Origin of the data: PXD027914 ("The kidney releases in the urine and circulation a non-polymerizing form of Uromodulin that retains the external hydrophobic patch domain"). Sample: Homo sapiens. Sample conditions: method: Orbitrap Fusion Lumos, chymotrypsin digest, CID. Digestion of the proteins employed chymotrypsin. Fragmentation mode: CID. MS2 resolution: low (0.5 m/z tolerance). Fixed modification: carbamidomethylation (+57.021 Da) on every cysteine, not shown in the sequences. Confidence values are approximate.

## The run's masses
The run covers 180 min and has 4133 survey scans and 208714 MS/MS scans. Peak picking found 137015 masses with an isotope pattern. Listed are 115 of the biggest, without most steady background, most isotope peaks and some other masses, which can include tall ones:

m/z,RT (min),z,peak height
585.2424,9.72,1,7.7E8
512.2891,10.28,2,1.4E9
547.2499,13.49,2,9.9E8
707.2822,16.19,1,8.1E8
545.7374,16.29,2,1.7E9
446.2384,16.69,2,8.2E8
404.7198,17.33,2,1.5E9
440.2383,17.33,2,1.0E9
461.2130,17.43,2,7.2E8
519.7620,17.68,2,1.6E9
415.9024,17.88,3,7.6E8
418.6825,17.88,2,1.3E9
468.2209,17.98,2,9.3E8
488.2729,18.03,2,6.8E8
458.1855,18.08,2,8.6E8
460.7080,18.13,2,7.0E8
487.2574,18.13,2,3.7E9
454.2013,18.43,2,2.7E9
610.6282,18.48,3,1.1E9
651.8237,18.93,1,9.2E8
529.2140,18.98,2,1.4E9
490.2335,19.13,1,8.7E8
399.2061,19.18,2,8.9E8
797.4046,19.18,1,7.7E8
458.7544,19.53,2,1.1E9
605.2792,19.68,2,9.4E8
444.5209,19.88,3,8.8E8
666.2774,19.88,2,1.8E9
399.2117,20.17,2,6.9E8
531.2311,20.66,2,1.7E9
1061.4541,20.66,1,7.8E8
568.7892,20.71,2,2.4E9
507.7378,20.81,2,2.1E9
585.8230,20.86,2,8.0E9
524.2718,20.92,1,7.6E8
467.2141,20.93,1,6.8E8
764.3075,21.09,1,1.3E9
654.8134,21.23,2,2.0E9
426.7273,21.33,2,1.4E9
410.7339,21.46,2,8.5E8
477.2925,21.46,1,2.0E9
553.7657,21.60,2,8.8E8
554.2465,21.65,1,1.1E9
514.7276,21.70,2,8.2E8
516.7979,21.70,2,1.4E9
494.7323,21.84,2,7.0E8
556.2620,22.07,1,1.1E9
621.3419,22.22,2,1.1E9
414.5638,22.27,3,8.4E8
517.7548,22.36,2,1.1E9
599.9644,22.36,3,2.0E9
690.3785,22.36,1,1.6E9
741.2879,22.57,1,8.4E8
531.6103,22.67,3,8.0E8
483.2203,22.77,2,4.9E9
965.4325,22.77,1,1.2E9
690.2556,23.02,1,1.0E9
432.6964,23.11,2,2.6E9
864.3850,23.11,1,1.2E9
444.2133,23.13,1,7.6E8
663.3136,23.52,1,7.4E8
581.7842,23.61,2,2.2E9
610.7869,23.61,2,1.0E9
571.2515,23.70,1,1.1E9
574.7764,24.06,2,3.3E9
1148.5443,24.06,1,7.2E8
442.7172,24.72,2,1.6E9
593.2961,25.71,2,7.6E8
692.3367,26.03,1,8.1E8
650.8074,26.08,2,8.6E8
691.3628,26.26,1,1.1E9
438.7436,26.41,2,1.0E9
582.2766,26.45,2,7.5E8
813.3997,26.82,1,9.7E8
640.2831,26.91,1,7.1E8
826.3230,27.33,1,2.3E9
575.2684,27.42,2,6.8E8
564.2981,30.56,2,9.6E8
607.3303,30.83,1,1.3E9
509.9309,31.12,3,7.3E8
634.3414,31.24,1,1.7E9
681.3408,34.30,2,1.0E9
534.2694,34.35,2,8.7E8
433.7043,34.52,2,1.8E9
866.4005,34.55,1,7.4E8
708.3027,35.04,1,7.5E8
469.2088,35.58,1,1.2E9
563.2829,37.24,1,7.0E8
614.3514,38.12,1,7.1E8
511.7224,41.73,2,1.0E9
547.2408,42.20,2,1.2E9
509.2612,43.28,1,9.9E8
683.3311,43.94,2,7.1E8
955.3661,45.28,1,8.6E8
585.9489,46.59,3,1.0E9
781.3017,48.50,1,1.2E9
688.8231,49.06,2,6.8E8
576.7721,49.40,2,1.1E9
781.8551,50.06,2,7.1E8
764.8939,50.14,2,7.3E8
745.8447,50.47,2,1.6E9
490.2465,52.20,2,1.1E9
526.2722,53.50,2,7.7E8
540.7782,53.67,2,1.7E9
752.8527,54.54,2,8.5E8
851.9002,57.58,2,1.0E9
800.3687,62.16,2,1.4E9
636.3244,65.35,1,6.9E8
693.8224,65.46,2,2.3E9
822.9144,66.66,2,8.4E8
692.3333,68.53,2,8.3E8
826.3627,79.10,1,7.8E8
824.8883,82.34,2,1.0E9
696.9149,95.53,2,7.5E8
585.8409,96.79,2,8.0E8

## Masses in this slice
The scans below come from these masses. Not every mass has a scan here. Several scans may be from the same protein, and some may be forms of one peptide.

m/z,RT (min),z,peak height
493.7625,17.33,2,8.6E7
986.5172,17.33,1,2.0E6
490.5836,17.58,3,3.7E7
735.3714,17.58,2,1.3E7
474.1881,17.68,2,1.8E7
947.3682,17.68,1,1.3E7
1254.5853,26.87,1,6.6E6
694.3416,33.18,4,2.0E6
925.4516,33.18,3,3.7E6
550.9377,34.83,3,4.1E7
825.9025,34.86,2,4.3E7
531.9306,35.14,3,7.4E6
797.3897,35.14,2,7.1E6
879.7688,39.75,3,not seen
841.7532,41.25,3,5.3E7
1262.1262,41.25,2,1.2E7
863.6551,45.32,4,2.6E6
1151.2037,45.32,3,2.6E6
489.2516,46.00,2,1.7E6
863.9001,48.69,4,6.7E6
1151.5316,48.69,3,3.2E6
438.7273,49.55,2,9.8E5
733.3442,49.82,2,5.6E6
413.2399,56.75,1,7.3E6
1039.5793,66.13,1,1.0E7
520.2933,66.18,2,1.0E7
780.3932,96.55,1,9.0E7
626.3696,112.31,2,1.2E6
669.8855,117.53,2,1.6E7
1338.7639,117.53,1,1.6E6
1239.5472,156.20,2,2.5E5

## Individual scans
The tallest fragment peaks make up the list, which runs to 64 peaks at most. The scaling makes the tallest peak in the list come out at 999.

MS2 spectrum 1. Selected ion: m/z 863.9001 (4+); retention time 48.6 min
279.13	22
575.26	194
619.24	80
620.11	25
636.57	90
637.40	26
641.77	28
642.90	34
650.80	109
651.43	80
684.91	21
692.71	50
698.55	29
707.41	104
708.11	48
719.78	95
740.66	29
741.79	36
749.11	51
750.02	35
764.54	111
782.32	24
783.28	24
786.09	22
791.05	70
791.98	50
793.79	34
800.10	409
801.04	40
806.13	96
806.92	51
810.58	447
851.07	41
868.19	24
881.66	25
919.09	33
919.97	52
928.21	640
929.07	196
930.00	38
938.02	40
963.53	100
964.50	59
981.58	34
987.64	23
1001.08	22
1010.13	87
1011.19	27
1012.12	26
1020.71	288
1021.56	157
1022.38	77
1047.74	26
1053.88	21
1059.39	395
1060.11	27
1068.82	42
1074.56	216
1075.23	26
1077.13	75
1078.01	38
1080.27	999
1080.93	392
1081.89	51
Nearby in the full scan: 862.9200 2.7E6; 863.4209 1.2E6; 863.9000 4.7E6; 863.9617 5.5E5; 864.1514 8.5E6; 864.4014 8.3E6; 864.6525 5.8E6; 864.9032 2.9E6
Candidates, best first:
1) SQPISEASRGSEAINAPGDN[Deamidated]PAKVQNHCQEPY | 0.50
2) SQPISEASRGSEAINAPGDNPAKVQN[Deamidated]HCQEPY | 0.30
3) SQPISEASRGSEAINAPGDNPAKVQNHCQ[Deamidated]EPY | 0.05
4) SQPISEASRGSEAINAPGDNPAKVQ[Deamidated]NHCQEPY | 0.05
Same sequence; the site is what is uncertain.
Explained peaks for the leading candidate:
- 279.13: y2
- 619.24: y16^3+
- 650.80: b13^2+
- 707.41: b14^2+
- 764.54: b15^2+
- 782.32: b8-H2O
- 800.10: b16^2+
- 928.21: y16^2+
- 963.53: y17^2+
- 1010.13: y28^3+ or b29-H2O^3+
- 1020.71: y18^2+
- 1077.13: y19^2+
- 1080.27: y30^3+

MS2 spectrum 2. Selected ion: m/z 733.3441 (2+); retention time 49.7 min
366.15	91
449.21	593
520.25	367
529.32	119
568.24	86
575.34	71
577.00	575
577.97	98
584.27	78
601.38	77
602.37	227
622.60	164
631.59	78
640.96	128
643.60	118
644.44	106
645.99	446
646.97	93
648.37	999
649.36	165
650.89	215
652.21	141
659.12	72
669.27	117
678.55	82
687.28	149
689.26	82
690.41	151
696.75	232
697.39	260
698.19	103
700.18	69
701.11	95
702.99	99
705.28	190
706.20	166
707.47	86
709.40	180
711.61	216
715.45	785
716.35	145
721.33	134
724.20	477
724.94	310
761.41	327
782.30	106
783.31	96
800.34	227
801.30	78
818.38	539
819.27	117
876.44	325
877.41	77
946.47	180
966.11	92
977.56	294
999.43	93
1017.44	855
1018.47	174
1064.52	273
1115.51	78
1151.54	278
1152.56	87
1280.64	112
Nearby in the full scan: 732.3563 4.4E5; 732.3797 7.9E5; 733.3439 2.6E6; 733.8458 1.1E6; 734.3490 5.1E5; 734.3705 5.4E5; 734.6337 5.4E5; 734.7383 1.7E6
Candidates, best first:
1) GQESSTDIKAPEGF | 0.99
Explained peaks:
- 449.21: y4
- 520.25: y5
- 640.96: y12^2+
- 648.37: y6
- 649.36: y6 iso1
- 687.28: b7-H2O
- 705.28: b7
- 724.20: parent-H2O^2+
- 761.41: y7
- 800.34: b8-H2O
- 818.38: b8
- 819.27: b8 iso1
- 876.44: y8
- 877.41: y8 iso1
- 946.47: b9
- 977.56: y9
- 999.43: b10-H2O
- 1017.44: b10
- 1018.47: b10 iso1
- 1064.52: y10
- 1151.54: y11
- 1152.56: y11 iso1
- 1280.64: y12

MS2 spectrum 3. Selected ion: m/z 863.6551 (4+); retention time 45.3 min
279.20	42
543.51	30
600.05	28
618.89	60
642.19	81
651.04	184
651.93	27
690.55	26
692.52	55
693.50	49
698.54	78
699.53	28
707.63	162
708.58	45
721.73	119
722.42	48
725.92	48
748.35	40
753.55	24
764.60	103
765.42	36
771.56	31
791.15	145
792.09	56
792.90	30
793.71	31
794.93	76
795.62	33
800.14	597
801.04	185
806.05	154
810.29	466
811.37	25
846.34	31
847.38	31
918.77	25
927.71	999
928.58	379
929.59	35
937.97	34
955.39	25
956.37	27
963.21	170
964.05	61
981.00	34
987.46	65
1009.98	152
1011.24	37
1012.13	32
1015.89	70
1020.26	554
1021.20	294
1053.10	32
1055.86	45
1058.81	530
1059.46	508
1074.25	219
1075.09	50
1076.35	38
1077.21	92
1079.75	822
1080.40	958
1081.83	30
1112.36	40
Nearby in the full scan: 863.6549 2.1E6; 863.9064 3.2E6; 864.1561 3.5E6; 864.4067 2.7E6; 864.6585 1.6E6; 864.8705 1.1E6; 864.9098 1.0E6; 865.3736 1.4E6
Candidates, best first:
1) SQPISEASRGSEAINAPGDNPAKVQNHCQEPY | 0.90
Explained peaks:
- 279.20: y2
- 642.19: b6
- 651.04: b13^2+
- 707.63: b14^2+
- 764.60: b15^2+
- 791.15: b16-H2O^2+
- 800.14: b16^2+
- 927.71: y16^2+
- 956.37: b9
- 963.21: y17^2+
- 1020.26: y18^2+
- 1058.81: b30^3+
- 1079.75: y30^3+

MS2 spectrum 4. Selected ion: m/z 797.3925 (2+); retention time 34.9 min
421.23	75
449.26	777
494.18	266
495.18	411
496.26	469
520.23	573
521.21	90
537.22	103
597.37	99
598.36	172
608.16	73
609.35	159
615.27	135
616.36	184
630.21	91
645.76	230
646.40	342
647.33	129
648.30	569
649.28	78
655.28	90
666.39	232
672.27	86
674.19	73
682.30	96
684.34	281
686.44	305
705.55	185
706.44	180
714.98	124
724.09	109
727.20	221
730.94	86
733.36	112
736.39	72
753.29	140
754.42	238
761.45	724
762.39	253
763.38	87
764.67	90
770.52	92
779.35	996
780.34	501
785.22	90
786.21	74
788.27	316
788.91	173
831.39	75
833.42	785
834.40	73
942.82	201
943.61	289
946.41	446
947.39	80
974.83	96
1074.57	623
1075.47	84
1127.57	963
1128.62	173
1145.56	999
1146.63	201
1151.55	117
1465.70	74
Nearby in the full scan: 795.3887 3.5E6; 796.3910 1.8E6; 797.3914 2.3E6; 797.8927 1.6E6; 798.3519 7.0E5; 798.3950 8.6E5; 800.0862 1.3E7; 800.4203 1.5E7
Compared with scan 2, the neutral mass is about 128.10 Da heavier. Shared peaks include that scan's y4, y5, y6, y7 and y11. Shifted by that mass: that scan's b7 to 833.42 (b8 here), b8 to 946.41 (b9 here), b9 to 1074.57 (b10 here), b10 to 1145.56 (b11 here).
Candidates, best first:
1) KGQESSTDIKAPEGF | 0.99
Explained peaks:
- 449.26: y4
- 520.23: y5
- 521.21: y5 iso1
- 648.30: y6
- 649.28: y6 iso1
- 686.44: b13^2+
- 714.98: b14^2+
- 733.36: y14^2+
- 761.45: y7
- 762.39: y7 iso1
- 788.27: parent-H2O^2+
- 833.42: b8
- 834.40: b8 iso1
- 946.41: b9
- 947.39: b9 iso1
- 1074.57: b10
- 1075.47: b10 iso1
- 1127.57: b11-H2O
- 1128.62: b11-H2O iso1
- 1145.56: b11
- 1146.63: b11 iso1
- 1151.55: y11
- 1465.70: y14

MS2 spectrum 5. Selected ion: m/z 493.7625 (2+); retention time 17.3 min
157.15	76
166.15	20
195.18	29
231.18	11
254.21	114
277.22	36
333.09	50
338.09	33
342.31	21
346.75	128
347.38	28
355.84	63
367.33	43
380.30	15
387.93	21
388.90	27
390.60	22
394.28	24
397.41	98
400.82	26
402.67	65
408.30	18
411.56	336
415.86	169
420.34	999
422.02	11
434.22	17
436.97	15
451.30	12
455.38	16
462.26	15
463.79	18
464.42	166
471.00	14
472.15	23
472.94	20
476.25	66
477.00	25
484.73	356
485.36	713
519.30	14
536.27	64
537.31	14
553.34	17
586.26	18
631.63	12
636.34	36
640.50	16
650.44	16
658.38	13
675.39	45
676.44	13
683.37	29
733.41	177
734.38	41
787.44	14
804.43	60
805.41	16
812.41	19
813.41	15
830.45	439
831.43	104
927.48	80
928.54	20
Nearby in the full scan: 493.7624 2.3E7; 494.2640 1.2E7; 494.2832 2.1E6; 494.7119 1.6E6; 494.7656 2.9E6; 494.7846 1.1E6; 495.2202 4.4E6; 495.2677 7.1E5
Candidates, best first:
1) RPPGQREF | 0.99
Explained peaks:
- 254.21: b2
- 277.22: y2-H2O
- 346.75: b6^2+
- 367.33: y6^2+
- 411.56: b7^2+
- 415.86: y7^2+
- 484.73: parent-H2O^2+
- 536.27: b5
- 537.31: b5 iso1
- 636.34: y5
- 675.39: b6-NH3
- 676.44: b6-NH3 iso1
- 733.41: y6
- 734.38: y6 iso1
- 804.43: b7-NH3
- 805.41: b7-NH3 iso1
- 830.45: y7
- 831.43: y7 iso1

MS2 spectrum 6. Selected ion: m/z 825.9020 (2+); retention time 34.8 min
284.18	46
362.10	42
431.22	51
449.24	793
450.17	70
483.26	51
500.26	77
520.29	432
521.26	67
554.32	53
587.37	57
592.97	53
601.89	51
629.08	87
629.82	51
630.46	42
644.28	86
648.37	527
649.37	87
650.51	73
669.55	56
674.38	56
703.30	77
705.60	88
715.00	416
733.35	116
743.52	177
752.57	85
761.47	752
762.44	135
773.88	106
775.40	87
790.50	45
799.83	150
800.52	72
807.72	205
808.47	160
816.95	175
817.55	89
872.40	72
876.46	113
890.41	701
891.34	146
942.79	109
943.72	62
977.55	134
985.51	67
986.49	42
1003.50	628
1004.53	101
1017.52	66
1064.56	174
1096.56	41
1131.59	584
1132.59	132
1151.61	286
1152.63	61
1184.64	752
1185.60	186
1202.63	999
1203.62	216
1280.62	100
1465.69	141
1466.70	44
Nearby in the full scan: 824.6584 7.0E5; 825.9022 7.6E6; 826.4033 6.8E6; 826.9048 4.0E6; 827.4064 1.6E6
Relative to scan 4, the neutral mass is about 57.02 Da heavier. The peaks in common include scan 4's y4, y5, y6, y7, y11, y14 and y14^2+. Moved by the same mass, divided by the ion's charge: that scan's b8 to 890.41 (b9 here), b9 to 1003.50 (b10 here), b10 to 1131.59 (b11 here), b11 to 1202.63 (b12 here), b13^2+ to 715.00 (b14^2+ here).
Candidates, best first:
1) GKGQESSTDIKAPEGF | 0.99
Explained peaks:
- 431.22: y4-H2O
- 449.24: y4
- 450.17: y4 iso1
- 483.26: b5-NH3
- 500.26: b5
- 520.29: y5
- 521.26: y5 iso1
- 587.37: b6
- 601.89: b12^2+
- 630.46: y6-H2O
- 648.37: y6
- 649.37: y6 iso1
- 674.38: b7
- 715.00: b14^2+
- 733.35: y14^2+
- 743.52: b15^2+ or y7-H2O
- 761.47: y7
- 762.44: y7 iso1
- 775.40: b8
- 816.95: parent-H2O^2+
- 872.40: b9-H2O
- 876.46: y8
- 890.41: b9
- 891.34: b9 iso1
- 977.55: y9
- 985.51: b10-H2O
- 1003.50: b10
- 1004.53: b10 iso1
- 1064.56: y10
- 1131.59: b11
- 1132.59: b11 iso1
- 1151.61: y11
- 1152.63: y11 iso1
- 1184.64: b12-H2O
- 1202.63: b12
- 1203.62: b12 iso1
- 1280.62: y12
- 1465.69: y14
- 1466.70: y14 iso1

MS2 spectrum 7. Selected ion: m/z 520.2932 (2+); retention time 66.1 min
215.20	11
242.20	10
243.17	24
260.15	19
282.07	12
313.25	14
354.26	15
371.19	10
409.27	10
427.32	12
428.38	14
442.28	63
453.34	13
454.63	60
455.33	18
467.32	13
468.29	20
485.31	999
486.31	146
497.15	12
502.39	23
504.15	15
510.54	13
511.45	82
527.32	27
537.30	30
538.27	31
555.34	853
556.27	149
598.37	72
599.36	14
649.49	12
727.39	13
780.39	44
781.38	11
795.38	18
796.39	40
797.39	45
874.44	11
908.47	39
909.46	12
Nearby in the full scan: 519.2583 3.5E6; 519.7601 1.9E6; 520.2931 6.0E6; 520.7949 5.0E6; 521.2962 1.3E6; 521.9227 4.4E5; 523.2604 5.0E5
Candidates, best first:
1) LAQELPQQL | 0.99
Explained peaks:
- 243.17: y2-NH3
- 442.28: b4
- 468.29: y4-NH3
- 485.31: y4
- 486.31: y4 iso1
- 511.45: parent-H2O^2+
- 527.32: a5
- 537.30: b5-H2O
- 538.27: b5-NH3
- 555.34: b5
- 556.27: b5 iso1
- 598.37: y5
- 599.36: y5 iso1
- 780.39: b7
- 781.38: b7 iso1

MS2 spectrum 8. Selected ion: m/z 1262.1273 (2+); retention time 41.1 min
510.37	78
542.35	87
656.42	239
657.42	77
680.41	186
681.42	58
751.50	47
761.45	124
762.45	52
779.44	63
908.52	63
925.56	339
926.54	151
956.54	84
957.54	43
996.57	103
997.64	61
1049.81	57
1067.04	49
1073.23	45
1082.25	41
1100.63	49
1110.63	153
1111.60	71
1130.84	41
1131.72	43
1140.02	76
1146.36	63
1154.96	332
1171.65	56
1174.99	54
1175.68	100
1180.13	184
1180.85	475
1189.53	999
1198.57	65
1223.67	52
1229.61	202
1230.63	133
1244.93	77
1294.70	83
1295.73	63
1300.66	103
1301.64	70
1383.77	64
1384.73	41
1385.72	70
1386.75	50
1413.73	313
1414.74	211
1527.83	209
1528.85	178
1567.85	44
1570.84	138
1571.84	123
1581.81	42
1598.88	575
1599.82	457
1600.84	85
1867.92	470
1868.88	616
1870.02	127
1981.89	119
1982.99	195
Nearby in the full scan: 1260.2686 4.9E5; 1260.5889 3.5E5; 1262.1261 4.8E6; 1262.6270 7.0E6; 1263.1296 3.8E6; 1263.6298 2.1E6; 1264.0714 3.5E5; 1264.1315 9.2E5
Candidates, best first:
1) SQPISEASRGSEAINAPGDNPAKVQ | 0.99
Explained peaks:
- 542.35: y5
- 656.42: y6
- 657.42: y6 iso1
- 908.52: y9-NH3
- 925.56: y9
- 926.54: y9 iso1
- 956.54: b9
- 957.54: b9 iso1
- 996.57: y10
- 997.64: y10 iso1
- 1049.81: y21^2+
- 1100.63: b11
- 1110.63: y11
- 1111.60: y11 iso1
- 1154.96: y23^2+
- 1180.13: b24-H2O^2+
- 1189.53: b24^2+
- 1223.67: y12
- 1229.61: b12
- 1230.63: b12 iso1
- 1294.70: y13
- 1295.73: y13 iso1
- 1300.66: b13
- 1301.64: b13 iso1
- 1385.72: a14
- 1413.73: b14
- 1414.74: b14 iso1
- 1527.83: b15
- 1528.85: b15 iso1
- 1567.85: y16
- 1570.84: a16
- 1581.81: b16-NH3
- 1598.88: b16
- 1599.82: b16 iso1
- 1867.92: b19
- 1868.88: b19 iso1
- 1981.89: b20

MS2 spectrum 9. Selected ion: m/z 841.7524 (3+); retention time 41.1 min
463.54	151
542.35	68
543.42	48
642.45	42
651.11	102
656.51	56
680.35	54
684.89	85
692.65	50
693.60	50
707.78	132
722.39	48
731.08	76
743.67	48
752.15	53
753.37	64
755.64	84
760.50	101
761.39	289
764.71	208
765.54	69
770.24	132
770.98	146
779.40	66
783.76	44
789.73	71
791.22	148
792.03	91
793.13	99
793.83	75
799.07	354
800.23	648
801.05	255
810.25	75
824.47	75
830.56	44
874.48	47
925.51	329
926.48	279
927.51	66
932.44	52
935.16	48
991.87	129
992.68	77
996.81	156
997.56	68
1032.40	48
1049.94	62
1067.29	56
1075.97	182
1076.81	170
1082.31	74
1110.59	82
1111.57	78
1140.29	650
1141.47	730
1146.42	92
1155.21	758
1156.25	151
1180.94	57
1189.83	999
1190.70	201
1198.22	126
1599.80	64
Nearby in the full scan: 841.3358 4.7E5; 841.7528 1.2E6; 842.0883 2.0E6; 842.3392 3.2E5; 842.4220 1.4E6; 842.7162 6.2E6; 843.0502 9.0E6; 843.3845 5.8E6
The same neutral mass as scan 8, at another charge and at about the same time. The peaks in common include that scan's y5, y6, y9 and y11.
Candidates, best first:
1) SQPISEASRGSEAINAPGDNPAKVQ | 0.99
Explained peaks:
- 463.54: y9^2+
- 542.35: y5
- 651.11: b13^2+
- 656.51: y6
- 707.78: b14^2+
- 753.37: y7-H2O
- 755.64: y15^2+ or b15-H2O^2+
- 764.71: b15^2+
- 770.24: y23^3+
- 791.22: b16-H2O^2+ or b16-NH3^2+
- 793.13: b24^3+
- 800.23: b8 or b16^2+
- 925.51: y9
- 932.44: y19-H2O^2+
- 991.87: b20^2+
- 1075.97: b22^2+
- 1110.59: y11

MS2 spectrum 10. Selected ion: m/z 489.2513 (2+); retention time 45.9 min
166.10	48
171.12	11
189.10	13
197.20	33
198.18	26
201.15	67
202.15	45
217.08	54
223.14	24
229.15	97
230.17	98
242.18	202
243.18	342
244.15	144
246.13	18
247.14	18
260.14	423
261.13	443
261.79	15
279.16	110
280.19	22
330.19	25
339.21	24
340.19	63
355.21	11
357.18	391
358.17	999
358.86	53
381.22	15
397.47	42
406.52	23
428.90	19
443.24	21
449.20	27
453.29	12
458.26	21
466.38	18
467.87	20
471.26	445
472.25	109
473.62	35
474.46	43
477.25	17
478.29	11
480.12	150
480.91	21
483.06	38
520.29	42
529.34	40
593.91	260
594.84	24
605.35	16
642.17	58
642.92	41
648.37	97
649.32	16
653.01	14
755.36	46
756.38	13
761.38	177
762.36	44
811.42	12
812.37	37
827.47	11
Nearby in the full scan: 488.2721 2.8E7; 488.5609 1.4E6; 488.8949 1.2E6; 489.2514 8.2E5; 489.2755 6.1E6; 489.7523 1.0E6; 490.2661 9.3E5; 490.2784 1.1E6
Against scan 2, this peptide measures about 488.19 Da lighter. The peaks in common include scan 2's y4, y5, y6 and y7. Moved by the same mass: scan 2's b7 to 217.08 (b2 here), b8 to 330.19 (b3 here), b9 to 458.26 (b4 here), b10 to 529.34 (b5 here).
Candidates, best first:
1) TDIKAPEGF | 0.90
Explained peaks:
- 166.10: y1
- 217.08: b2
- 223.14: y2
- 330.19: b3
- 449.20: y4
- 458.26: b4
- 480.12: parent-H2O^2+
- 520.29: y5
- 529.34: b5
- 648.37: y6
- 649.32: y6 iso1
- 755.36: b7
- 756.38: b7 iso1
- 761.38: y7
- 762.36: y7 iso1
- 812.37: b8

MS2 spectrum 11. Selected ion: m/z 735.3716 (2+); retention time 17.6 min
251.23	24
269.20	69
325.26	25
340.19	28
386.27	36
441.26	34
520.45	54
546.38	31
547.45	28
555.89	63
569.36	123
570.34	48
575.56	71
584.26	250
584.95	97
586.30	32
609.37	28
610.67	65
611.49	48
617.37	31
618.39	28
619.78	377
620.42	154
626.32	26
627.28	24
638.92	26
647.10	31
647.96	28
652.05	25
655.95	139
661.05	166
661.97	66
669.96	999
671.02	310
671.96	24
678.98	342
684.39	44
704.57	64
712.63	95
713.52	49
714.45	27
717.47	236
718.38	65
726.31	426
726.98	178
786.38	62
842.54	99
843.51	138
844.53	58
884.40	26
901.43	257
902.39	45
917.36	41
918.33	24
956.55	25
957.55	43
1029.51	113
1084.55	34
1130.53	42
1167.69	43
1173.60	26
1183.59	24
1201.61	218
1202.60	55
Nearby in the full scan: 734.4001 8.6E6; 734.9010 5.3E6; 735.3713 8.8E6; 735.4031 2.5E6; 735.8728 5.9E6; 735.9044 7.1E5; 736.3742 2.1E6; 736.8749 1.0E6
Candidates, best first:
1) RTQPSSEN[Deamidated]KTAHL | 0.99
Explained peaks:
- 251.23: y2-H2O
- 269.20: y2
- 340.19: y3
- 386.27: b3
- 441.26: y4
- 569.36: y5
- 570.34: b5
- 669.96: b12^2+
- 684.39: y6
- 726.31: parent-H2O^2+
- 786.38: b7
- 884.40: b8-NH3
- 901.43: b8
- 902.39: b8 iso1
- 1029.51: b9
- 1084.55: y10
- 1130.53: b10
- 1173.60: a11
- 1183.59: b11-H2O
- 1201.61: b11
- 1202.60: b11 iso1

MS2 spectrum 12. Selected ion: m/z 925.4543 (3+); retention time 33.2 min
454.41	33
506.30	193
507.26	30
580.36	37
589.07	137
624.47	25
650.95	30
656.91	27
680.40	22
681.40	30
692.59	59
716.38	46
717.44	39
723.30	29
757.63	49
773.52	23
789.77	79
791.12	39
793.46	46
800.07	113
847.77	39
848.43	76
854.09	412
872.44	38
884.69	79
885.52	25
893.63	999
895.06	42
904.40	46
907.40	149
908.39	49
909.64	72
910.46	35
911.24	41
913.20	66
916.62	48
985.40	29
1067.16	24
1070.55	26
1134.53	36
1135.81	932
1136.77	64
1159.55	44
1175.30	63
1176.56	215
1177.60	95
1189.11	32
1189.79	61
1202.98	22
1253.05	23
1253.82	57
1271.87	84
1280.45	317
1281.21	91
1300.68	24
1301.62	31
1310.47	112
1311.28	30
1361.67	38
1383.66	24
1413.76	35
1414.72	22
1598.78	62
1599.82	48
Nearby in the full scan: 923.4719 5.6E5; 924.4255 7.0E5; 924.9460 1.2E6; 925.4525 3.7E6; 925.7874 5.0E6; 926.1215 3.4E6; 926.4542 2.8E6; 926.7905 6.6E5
Compared with scan 8, this peptide measures about 251.10 Da heavier. The peaks in common include scan 8's b13, b14, b16 and b24^2+. Moved by the same mass, divided by the ion's charge: that scan's y5 to 793.46 (y7 here), y6 to 907.40 (y8 here), y9 to 1176.56 (y11 here), y11 to 1361.67 (y13 here), y21^2+ to 1175.30 (y23^2+ here).
Candidates, best first:
1) SQPISEASRGSEAINAPGDNPAKVQNH | 0.99
Explained peaks:
- 589.07: y11^2+
- 650.95: b13^2+
- 681.40: y13^2+
- 773.52: y15^2+
- 793.46: y7
- 800.07: b16^2+
- 854.09: y25^3+
- 907.40: y8
- 908.39: y8 iso1
- 1159.55: y11-NH3
- 1175.30: y23^2+
- 1176.56: y11
- 1177.60: y11 iso1
- 1189.11: b24^2+
- 1253.05: b25^2+
- 1280.45: y25^2+
- 1300.68: b13
- 1310.47: b26^2+
- 1361.67: y13
- 1413.76: b14
- 1414.72: b14 iso1
- 1598.78: b16
- 1599.82: b16 iso1

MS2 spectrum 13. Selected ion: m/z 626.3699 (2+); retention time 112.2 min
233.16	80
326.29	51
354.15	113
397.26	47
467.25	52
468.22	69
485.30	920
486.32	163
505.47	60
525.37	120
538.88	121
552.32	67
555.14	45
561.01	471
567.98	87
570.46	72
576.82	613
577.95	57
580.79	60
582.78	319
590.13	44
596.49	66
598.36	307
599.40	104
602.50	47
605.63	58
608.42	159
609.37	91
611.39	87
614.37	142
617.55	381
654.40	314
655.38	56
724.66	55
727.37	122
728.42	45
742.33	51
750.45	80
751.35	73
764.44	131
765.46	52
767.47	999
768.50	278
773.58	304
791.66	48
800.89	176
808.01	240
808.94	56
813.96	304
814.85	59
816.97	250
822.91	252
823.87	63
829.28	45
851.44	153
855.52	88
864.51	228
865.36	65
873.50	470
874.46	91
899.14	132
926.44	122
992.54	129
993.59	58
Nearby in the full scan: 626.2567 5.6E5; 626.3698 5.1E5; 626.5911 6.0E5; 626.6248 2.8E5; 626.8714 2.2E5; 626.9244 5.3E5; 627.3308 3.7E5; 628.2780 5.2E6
Compared with scan 7, the neutral mass is about 212.15 Da heavier. Shared peaks include that scan's y4 and y5. Moved by the same mass: scan 7's b4 to 654.40 (b6 here), b5 to 767.47 (b7 here), b7 to 992.54 (b9 here).
Candidates, best first:
1) VLLAQELPQQL | 0.99
Explained peaks:
- 326.29: b3
- 397.26: b4
- 467.25: y4-H2O
- 468.22: y4-NH3
- 485.30: y4
- 486.32: y4 iso1
- 525.37: b5
- 598.36: y5
- 599.40: y5 iso1
- 617.55: parent-H2O^2+
- 654.40: b6
- 655.38: b6 iso1
- 727.37: y6
- 728.42: y6 iso1
- 750.45: b7-NH3
- 767.47: b7
- 768.50: b7 iso1
- 855.52: y7
- 864.51: b8
- 865.36: b8 iso1
- 926.44: y8
- 992.54: b9
- 993.59: b9 iso1

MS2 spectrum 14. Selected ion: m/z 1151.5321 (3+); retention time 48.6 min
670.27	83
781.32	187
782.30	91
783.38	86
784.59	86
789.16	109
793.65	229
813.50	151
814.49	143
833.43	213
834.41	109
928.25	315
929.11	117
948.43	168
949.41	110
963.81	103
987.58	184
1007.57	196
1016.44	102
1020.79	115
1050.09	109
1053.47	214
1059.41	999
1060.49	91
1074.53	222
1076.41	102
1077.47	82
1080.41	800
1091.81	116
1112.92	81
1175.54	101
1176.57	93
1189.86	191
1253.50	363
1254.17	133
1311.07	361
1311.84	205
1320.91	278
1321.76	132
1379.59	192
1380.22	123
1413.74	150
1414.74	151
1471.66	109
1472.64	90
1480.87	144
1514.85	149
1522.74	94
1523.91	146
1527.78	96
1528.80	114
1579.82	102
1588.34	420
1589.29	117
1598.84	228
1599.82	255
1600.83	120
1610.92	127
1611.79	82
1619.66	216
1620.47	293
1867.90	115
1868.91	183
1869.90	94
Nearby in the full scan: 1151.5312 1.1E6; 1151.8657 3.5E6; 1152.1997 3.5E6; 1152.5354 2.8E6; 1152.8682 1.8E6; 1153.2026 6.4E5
Relative to scan 12, this peptide measures about 678.23 Da heavier. Recurring here: that scan's b14, b16 and b25^2+. Shifted by that mass, divided by the ion's charge: that scan's y7 to 1471.66 (y12 here), y11^2+ to 928.25 (y16^2+ here), y13^2+ to 1020.79 (y18^2+ here), y15^2+ to 1112.92 (y20^2+ here), y25^2+ to 1619.66 (y30^2+ here).
Candidates, best first:
1) SQPISEASRGSEAINAPGDNPAKVQN[Deamidated]HCQEPY | 0.75
2) SQPISEASRGSEAINAPGDNPAKVQNHCQ[Deamidated]EPY | 0.05
Same sequence; the site is what is uncertain.
Explained peaks for the leading candidate:
- 833.43: y6
- 834.41: y6 iso1
- 928.25: y16^2+
- 948.43: y7
- 949.41: y7 iso1
- 963.81: y17^2+
- 1020.79: y18^2+
- 1076.41: y8
- 1077.47: y8 iso1
- 1112.92: y20^2+
- 1175.54: y9
- 1176.57: y9 iso1
- 1253.50: b25^2+
- 1311.07: b26^2+
- 1379.59: b27^2+
- 1413.74: b14
- 1414.74: b14 iso1
- 1471.66: y12
- 1472.64: y12 iso1
- 1527.78: b15
- 1528.80: b15 iso1
- 1598.84: b16
- 1599.82: b16 iso1
- 1619.66: y30^2+
- 1867.90: b19

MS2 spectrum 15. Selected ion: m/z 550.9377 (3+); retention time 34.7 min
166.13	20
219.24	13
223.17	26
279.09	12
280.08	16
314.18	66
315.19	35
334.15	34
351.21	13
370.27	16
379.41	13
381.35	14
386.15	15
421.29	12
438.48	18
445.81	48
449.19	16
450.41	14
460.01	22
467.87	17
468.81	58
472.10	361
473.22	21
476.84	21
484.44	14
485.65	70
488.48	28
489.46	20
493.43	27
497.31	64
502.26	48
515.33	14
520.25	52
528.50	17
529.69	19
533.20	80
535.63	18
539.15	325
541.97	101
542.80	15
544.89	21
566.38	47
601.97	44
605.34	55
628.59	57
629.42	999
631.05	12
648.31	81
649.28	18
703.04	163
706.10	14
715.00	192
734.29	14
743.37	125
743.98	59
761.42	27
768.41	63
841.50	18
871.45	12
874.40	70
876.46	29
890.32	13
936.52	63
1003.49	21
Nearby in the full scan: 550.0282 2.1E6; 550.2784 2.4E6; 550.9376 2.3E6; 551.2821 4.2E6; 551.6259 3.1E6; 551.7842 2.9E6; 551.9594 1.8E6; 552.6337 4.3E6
Same neutral mass as scan 6, in a different charge state and at about the same time. Shared peaks include that scan's b10, b12^2+, b14^2+, y5, y6, y7 and y8.
Candidates, best first:
1) GKGQESSTDIKAPEGF | 0.99
Explained peaks:
- 223.17: y2
- 334.15: y3-H2O
- 445.81: b9^2+
- 472.10: a5
- 520.25: y5
- 533.20: y10^2+
- 566.38: b11^2+
- 601.97: b12^2+
- 648.31: y6
- 649.28: y6 iso1
- 715.00: b14^2+
- 743.37: b15^2+ or y7-H2O
- 761.42: y7
- 876.46: y8
- 1003.49: b10

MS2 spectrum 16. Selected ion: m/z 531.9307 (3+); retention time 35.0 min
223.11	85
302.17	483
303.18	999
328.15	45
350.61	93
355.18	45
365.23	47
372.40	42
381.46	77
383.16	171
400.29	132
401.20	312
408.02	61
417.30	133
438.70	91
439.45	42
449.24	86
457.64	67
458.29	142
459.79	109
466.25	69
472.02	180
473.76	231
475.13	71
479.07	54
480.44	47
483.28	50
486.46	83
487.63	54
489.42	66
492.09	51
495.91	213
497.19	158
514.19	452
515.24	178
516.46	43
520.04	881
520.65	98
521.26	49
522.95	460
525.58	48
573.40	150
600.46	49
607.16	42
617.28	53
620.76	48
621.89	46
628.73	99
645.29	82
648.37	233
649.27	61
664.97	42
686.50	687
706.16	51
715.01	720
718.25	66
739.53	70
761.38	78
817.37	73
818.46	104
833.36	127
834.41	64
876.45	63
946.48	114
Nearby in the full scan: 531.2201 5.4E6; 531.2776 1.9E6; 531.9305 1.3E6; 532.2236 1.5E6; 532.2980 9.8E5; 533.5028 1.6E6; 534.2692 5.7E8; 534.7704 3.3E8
Same neutral mass as scan 4, at another charge and at about the same time. Shared peaks include scan 4's b8, b9, b13^2+, b14^2+, y4, y6 and y7.
Candidates, best first:
1) KGQESSTDIKAPEGF | 0.99
Explained peaks:
- 223.11: y2
- 381.46: y7^2+
- 417.30: b8^2+
- 438.70: y8^2+
- 449.24: y4
- 458.29: b13^3+
- 473.76: b9^2+
- 489.42: y9^2+
- 573.40: b11^2+
- 617.28: b6
- 648.37: y6
- 649.27: y6 iso1
- 686.50: b13^2+
- 715.01: b14^2+
- 761.38: y7
- 833.36: b8
- 834.41: b8 iso1
- 876.45: y8
- 946.48: b9

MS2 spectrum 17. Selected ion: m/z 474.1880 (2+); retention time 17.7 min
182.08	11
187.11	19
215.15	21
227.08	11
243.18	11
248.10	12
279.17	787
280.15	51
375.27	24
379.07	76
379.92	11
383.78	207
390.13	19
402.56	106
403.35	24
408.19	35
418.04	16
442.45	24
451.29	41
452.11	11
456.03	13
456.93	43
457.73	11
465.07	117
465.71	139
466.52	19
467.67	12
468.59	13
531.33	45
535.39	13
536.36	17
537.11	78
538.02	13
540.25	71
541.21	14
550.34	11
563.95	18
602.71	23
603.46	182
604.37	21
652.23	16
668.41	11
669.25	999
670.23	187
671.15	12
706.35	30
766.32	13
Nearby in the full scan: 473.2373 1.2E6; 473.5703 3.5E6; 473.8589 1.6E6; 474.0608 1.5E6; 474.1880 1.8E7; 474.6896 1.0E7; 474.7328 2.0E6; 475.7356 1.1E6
Candidates, best first:
1) NHCQEPY | 0.98
Explained peaks:
- 279.17: y2
- 383.78: b6^2+
- 408.19: y3
- 465.07: parent-H2O^2+
- 540.25: b4
- 541.21: b4 iso1
- 669.25: b5
- 670.23: b5 iso1

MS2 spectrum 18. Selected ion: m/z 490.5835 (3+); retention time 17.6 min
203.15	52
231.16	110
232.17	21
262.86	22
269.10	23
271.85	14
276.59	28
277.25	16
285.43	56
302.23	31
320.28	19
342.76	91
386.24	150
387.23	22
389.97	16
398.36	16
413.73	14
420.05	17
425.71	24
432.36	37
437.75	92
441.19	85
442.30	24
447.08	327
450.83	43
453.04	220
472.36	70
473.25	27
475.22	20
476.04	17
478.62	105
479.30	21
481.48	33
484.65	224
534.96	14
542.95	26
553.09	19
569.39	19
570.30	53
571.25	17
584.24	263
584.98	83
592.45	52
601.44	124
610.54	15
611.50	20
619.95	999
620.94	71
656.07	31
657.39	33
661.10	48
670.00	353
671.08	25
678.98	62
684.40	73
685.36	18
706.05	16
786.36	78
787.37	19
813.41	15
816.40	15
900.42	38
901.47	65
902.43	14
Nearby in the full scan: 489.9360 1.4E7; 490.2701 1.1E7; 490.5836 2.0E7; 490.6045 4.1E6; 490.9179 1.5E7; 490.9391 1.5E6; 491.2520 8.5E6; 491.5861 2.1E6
The same neutral mass as scan 11, in a different charge state and at about the same time. Shared peaks include scan 11's b3, b5, b7, b8, b12^2+, y2, y4 and y6.
Candidates, best first:
1) RTQPSSEN[Deamidated]KTAHL | 0.99
Explained peaks:
- 269.10: y2
- 342.76: y6^2+
- 386.24: b3
- 387.23: b3 iso1
- 441.19: y4
- 442.30: y4 iso1
- 447.08: b12^3+
- 450.83: y8^2+
- 484.65: parent-H2O^3+
- 542.95: y10^2+
- 570.30: b5
- 571.25: b5 iso1
- 601.44: b11^2+
- 670.00: b12^2+
- 684.40: y6
- 685.36: y6 iso1
- 786.36: b7
- 787.37: b7 iso1
- 813.41: y7
- 900.42: y8
- 901.47: b8
- 902.43: b8 iso1

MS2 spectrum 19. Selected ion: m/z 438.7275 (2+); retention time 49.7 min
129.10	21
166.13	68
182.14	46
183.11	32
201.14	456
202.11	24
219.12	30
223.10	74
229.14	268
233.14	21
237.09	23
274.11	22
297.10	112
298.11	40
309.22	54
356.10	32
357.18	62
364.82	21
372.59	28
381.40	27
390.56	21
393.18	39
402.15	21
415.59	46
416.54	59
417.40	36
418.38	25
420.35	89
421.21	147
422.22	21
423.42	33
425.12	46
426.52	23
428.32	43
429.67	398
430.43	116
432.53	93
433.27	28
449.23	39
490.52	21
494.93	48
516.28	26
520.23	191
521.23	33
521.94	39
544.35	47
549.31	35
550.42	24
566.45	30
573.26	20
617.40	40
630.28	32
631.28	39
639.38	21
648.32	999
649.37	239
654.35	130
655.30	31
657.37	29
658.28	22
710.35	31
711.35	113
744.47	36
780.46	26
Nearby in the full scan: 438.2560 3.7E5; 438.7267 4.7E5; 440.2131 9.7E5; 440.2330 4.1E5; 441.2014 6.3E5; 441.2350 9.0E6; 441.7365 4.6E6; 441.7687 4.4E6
Relative to scan 10, this peptide measures about 101.05 Da lighter. Recurring here: that scan's y1, y2, y4, y5 and y6. Moved by the same mass: scan 10's b3 to 229.14 (b2 here), b4 to 357.18 (b3 here), b5 to 428.32 (b4 here), b7 to 654.35 (b6 here), b8 to 711.35 (b7 here).
Candidates, best first:
1) DIKAPEGF | 0.99
Explained peaks:
- 166.13: y1
- 201.14: a2
- 223.10: y2
- 229.14: b2
- 357.18: b3
- 428.32: b4
- 429.67: parent-H2O^2+
- 449.23: y4
- 520.23: y5
- 521.23: y5 iso1
- 630.28: y6-H2O
- 631.28: y6-NH3
- 648.32: y6
- 649.37: y6 iso1
- 654.35: b6
- 655.30: b6 iso1
- 711.35: b7

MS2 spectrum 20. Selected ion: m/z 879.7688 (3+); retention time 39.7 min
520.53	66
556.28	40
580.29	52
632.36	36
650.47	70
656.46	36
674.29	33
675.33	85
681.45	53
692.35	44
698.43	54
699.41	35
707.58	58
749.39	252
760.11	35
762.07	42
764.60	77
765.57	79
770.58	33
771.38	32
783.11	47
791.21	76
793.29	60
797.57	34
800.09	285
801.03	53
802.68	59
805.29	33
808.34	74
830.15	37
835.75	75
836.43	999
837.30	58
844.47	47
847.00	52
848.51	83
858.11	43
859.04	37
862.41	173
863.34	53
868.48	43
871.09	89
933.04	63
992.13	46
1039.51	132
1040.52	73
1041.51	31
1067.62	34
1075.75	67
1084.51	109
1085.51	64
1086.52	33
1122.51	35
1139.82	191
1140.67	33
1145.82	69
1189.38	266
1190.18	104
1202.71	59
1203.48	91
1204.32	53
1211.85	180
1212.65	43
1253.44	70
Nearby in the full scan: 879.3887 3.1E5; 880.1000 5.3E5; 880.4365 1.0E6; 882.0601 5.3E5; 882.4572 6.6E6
Relative to scan 8, this peptide measures about 114.04 Da heavier. Shared peaks include that scan's b24^2+. Moved by the same mass, divided by the ion's charge: that scan's y5 to 656.46 (y6 here), y9 to 1039.51 (y10 here), y23^2+ to 1211.85 (y24^2+ here).
Candidates, best first:
1) SQPISEASRGSEAINAPGDNPAKVQN | 0.99
Explained peaks:
- 656.46: y6
- 800.09: b16^2+
- 848.51: b17^2+
- 1039.51: y10
- 1040.52: y10 iso1
- 1139.82: b23^2+
- 1189.38: b24^2+
- 1211.85: y24^2+

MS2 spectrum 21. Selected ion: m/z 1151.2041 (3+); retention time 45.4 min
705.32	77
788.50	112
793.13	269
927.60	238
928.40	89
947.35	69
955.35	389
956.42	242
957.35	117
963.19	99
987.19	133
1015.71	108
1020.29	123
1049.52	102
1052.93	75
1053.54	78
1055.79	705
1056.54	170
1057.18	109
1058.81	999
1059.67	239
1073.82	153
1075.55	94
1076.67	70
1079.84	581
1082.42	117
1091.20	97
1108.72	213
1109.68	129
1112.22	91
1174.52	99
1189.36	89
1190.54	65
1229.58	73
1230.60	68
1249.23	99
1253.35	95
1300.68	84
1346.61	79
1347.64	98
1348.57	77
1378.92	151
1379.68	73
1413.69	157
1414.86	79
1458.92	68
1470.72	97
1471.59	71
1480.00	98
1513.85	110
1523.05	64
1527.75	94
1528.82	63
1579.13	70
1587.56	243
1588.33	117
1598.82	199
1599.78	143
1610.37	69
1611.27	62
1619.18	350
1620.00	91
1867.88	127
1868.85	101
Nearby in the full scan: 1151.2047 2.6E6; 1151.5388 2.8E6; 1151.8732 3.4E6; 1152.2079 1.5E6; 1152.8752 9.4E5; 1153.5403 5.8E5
Same neutral mass as scan 3, in a different charge state and at about the same time. Shared peaks include scan 3's b30^3+, y16^2+, y17^2+, y18^2+ and y30^3+.
Candidates, best first:
1) SQPISEASRGSEAINAPGDNPAKVQNHCQEPY | 0.99
Explained peaks:
- 793.13: y13^2+ or b24^3+
- 927.60: y16^2+
- 947.35: y7
- 963.19: y17^2+
- 1015.71: b29^3+
- 1020.29: y18^2+
- 1058.81: b30^3+
- 1075.55: y8 or b22^2+
- 1079.84: y30^3+
- 1082.42: b11-H2O
- 1091.20: b31^3+
- 1112.22: y20^2+
- 1174.52: y9
- 1189.36: b24^2+
- 1229.58: b12
- 1230.60: b12 iso1
- 1253.35: b25^2+
- 1300.68: b13
- 1378.92: b27^2+
- 1413.69: b14
- 1414.86: b14 iso1
- 1458.92: b28^2+
- 1470.72: y12
- 1471.59: y12 iso1
- 1513.85: y28^2+ or b29-H2O^2+
- 1523.05: b29^2+
- 1527.75: b15
- 1528.82: b15 iso1
- 1587.56: b30^2+
- 1598.82: b16
- 1599.78: b16 iso1
- 1619.18: y30^2+
- 1867.88: b19
- 1868.85: b19 iso1

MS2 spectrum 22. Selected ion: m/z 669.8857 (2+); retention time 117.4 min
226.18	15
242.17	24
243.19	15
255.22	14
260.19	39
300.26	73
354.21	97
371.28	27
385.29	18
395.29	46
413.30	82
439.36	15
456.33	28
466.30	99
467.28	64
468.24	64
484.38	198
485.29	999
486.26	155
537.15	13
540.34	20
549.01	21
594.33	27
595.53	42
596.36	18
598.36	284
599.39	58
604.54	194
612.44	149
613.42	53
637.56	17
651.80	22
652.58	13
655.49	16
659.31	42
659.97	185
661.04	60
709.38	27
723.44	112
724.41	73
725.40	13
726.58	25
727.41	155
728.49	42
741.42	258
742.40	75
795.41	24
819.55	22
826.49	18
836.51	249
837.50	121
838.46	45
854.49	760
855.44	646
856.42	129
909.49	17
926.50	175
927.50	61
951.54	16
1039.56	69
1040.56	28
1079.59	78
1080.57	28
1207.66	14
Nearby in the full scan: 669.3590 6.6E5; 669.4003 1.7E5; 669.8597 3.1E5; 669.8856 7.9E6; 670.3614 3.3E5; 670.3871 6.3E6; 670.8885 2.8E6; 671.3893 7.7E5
Relative to scan 13, the neutral mass is about 87.03 Da heavier. Recurring here: scan 13's y4, y5, y6, y7 and y8. Shifted by that mass: that scan's b3 to 413.30 (b4 here), b4 to 484.38 (b5 here), b5 to 612.44 (b6 here), b6 to 741.42 (b7 here), b7 to 854.49 (b8 here).
Candidates, best first:
1) SVLLAQELPQQL | 0.99
Explained peaks:
- 242.17: y2-H2O
- 260.19: y2
- 300.26: b3
- 371.28: y3-NH3
- 395.29: b4-H2O
- 413.30: b4
- 456.33: a5
- 466.30: b5-H2O
- 468.24: y4-NH3
- 484.38: b5
- 485.29: y4
- 486.26: y4 iso1
- 594.33: b6-H2O
- 598.36: y5
- 599.39: y5 iso1
- 612.44: b6
- 613.42: b6 iso1
- 709.38: y6-H2O
- 723.44: b7-H2O
- 727.41: y6
- 728.49: y6 iso1
- 741.42: b7
- 742.40: b7 iso1
- 836.51: b8-H2O
- 854.49: b8
- 855.44: y7
- 856.42: y7 iso1
- 926.50: y8
- 927.50: y8 iso1
- 951.54: b9
- 1039.56: y9
- 1040.56: y9 iso1
- 1079.59: b10
- 1080.57: b10 iso1
- 1207.66: b11

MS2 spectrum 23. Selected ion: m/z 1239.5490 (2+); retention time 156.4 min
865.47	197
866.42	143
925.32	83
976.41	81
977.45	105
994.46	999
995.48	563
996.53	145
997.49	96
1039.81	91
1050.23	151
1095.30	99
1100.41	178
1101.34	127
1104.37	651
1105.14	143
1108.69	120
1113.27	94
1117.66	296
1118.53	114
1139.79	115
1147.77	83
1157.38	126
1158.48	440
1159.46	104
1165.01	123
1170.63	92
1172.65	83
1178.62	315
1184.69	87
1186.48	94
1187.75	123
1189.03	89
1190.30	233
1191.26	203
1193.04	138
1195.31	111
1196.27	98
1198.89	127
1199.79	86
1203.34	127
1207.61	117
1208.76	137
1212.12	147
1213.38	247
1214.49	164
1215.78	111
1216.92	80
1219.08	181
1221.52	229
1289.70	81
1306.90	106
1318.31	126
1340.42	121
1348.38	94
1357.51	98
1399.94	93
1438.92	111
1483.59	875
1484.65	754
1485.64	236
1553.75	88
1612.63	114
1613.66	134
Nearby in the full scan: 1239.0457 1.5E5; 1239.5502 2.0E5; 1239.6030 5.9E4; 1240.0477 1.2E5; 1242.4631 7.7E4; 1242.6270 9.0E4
Candidates, best first:
1) VFQDFDLEPSQDCAGDSVTISF selected as M+1 | 0.60
Explained peaks:
- 865.47: b7
- 976.41: b8-H2O
- 977.45: b8-NH3
- 994.46: b8
- 995.48: b8 iso1
- 1178.62: b10
- 1483.59: y14
- 1484.65: y14 iso1
- 1612.63: y15
- 1613.66: y15 iso1

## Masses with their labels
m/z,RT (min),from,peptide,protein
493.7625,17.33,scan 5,RPPGQREF,C1RL
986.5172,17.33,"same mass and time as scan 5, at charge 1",RPPGQREF,C1RL
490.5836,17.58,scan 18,RTQPSSEN[Deamidated]KTAHL,C1RL
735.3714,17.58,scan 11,RTQPSSEN[Deamidated]KTAHL,C1RL
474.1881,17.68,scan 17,NHCQEPY,C1RL
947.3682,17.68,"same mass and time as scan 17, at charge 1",NHCQEPY,C1RL
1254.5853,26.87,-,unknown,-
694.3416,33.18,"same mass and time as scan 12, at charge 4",SQPISEASRGSEAINAPGDNPAKVQNH,C1RL
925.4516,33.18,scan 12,SQPISEASRGSEAINAPGDNPAKVQNH,C1RL
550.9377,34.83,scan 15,GKGQESSTDIKAPEGF,C1RL
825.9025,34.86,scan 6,GKGQESSTDIKAPEGF,C1RL
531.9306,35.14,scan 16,KGQESSTDIKAPEGF,C1RL
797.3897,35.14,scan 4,KGQESSTDIKAPEGF,C1RL
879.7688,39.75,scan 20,SQPISEASRGSEAINAPGDNPAKVQN,C1RL
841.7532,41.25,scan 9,SQPISEASRGSEAINAPGDNPAKVQ,C1RL
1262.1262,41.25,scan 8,SQPISEASRGSEAINAPGDNPAKVQ,C1RL
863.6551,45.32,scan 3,SQPISEASRGSEAINAPGDNPAKVQNHCQEPY,C1RL
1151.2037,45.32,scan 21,SQPISEASRGSEAINAPGDNPAKVQNHCQEPY,C1RL
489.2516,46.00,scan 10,TDIKAPEGF,C1RL
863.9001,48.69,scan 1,SQPISEASRGSEAINAPGDN[Deamidated]PAKVQNHCQEPY (site uncertain),C1RL
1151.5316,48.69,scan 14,SQPISEASRGSEAINAPGDNPAKVQN[Deamidated]HCQEPY (uncertain),"C1RL, if the peptide is right"
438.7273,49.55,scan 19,DIKAPEGF,C1RL
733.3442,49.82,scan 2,GQESSTDIKAPEGF,C1RL
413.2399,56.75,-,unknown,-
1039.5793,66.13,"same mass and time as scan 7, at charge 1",LAQELPQQL,C1RL
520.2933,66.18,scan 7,LAQELPQQL,C1RL
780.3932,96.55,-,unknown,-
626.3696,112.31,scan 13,VLLAQELPQQL,C1RL
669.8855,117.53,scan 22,SVLLAQELPQQL,C1RL
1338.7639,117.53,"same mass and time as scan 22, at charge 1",SVLLAQELPQQL,C1RL
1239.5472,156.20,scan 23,VFQDFDLEPSQDCAGDSVTISF selected as M+1 (uncertain),"C1RL, if the peptide is right"

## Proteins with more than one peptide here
- Scans 1, 2, 3, 4, 5, 6, 7, 8, 9, 10, 11, 12, 13, 15, 16, 17, 18, 19, 20, 21 and 22: 15 peptides of Complement C1r subcomponent-like protein (C1RL, Q9NZP8). These scans cover residues 41-52, 62-77, 121-128, 140-152 and 168-199 of its 487 residues. Scans 14 and 23 may belong here too.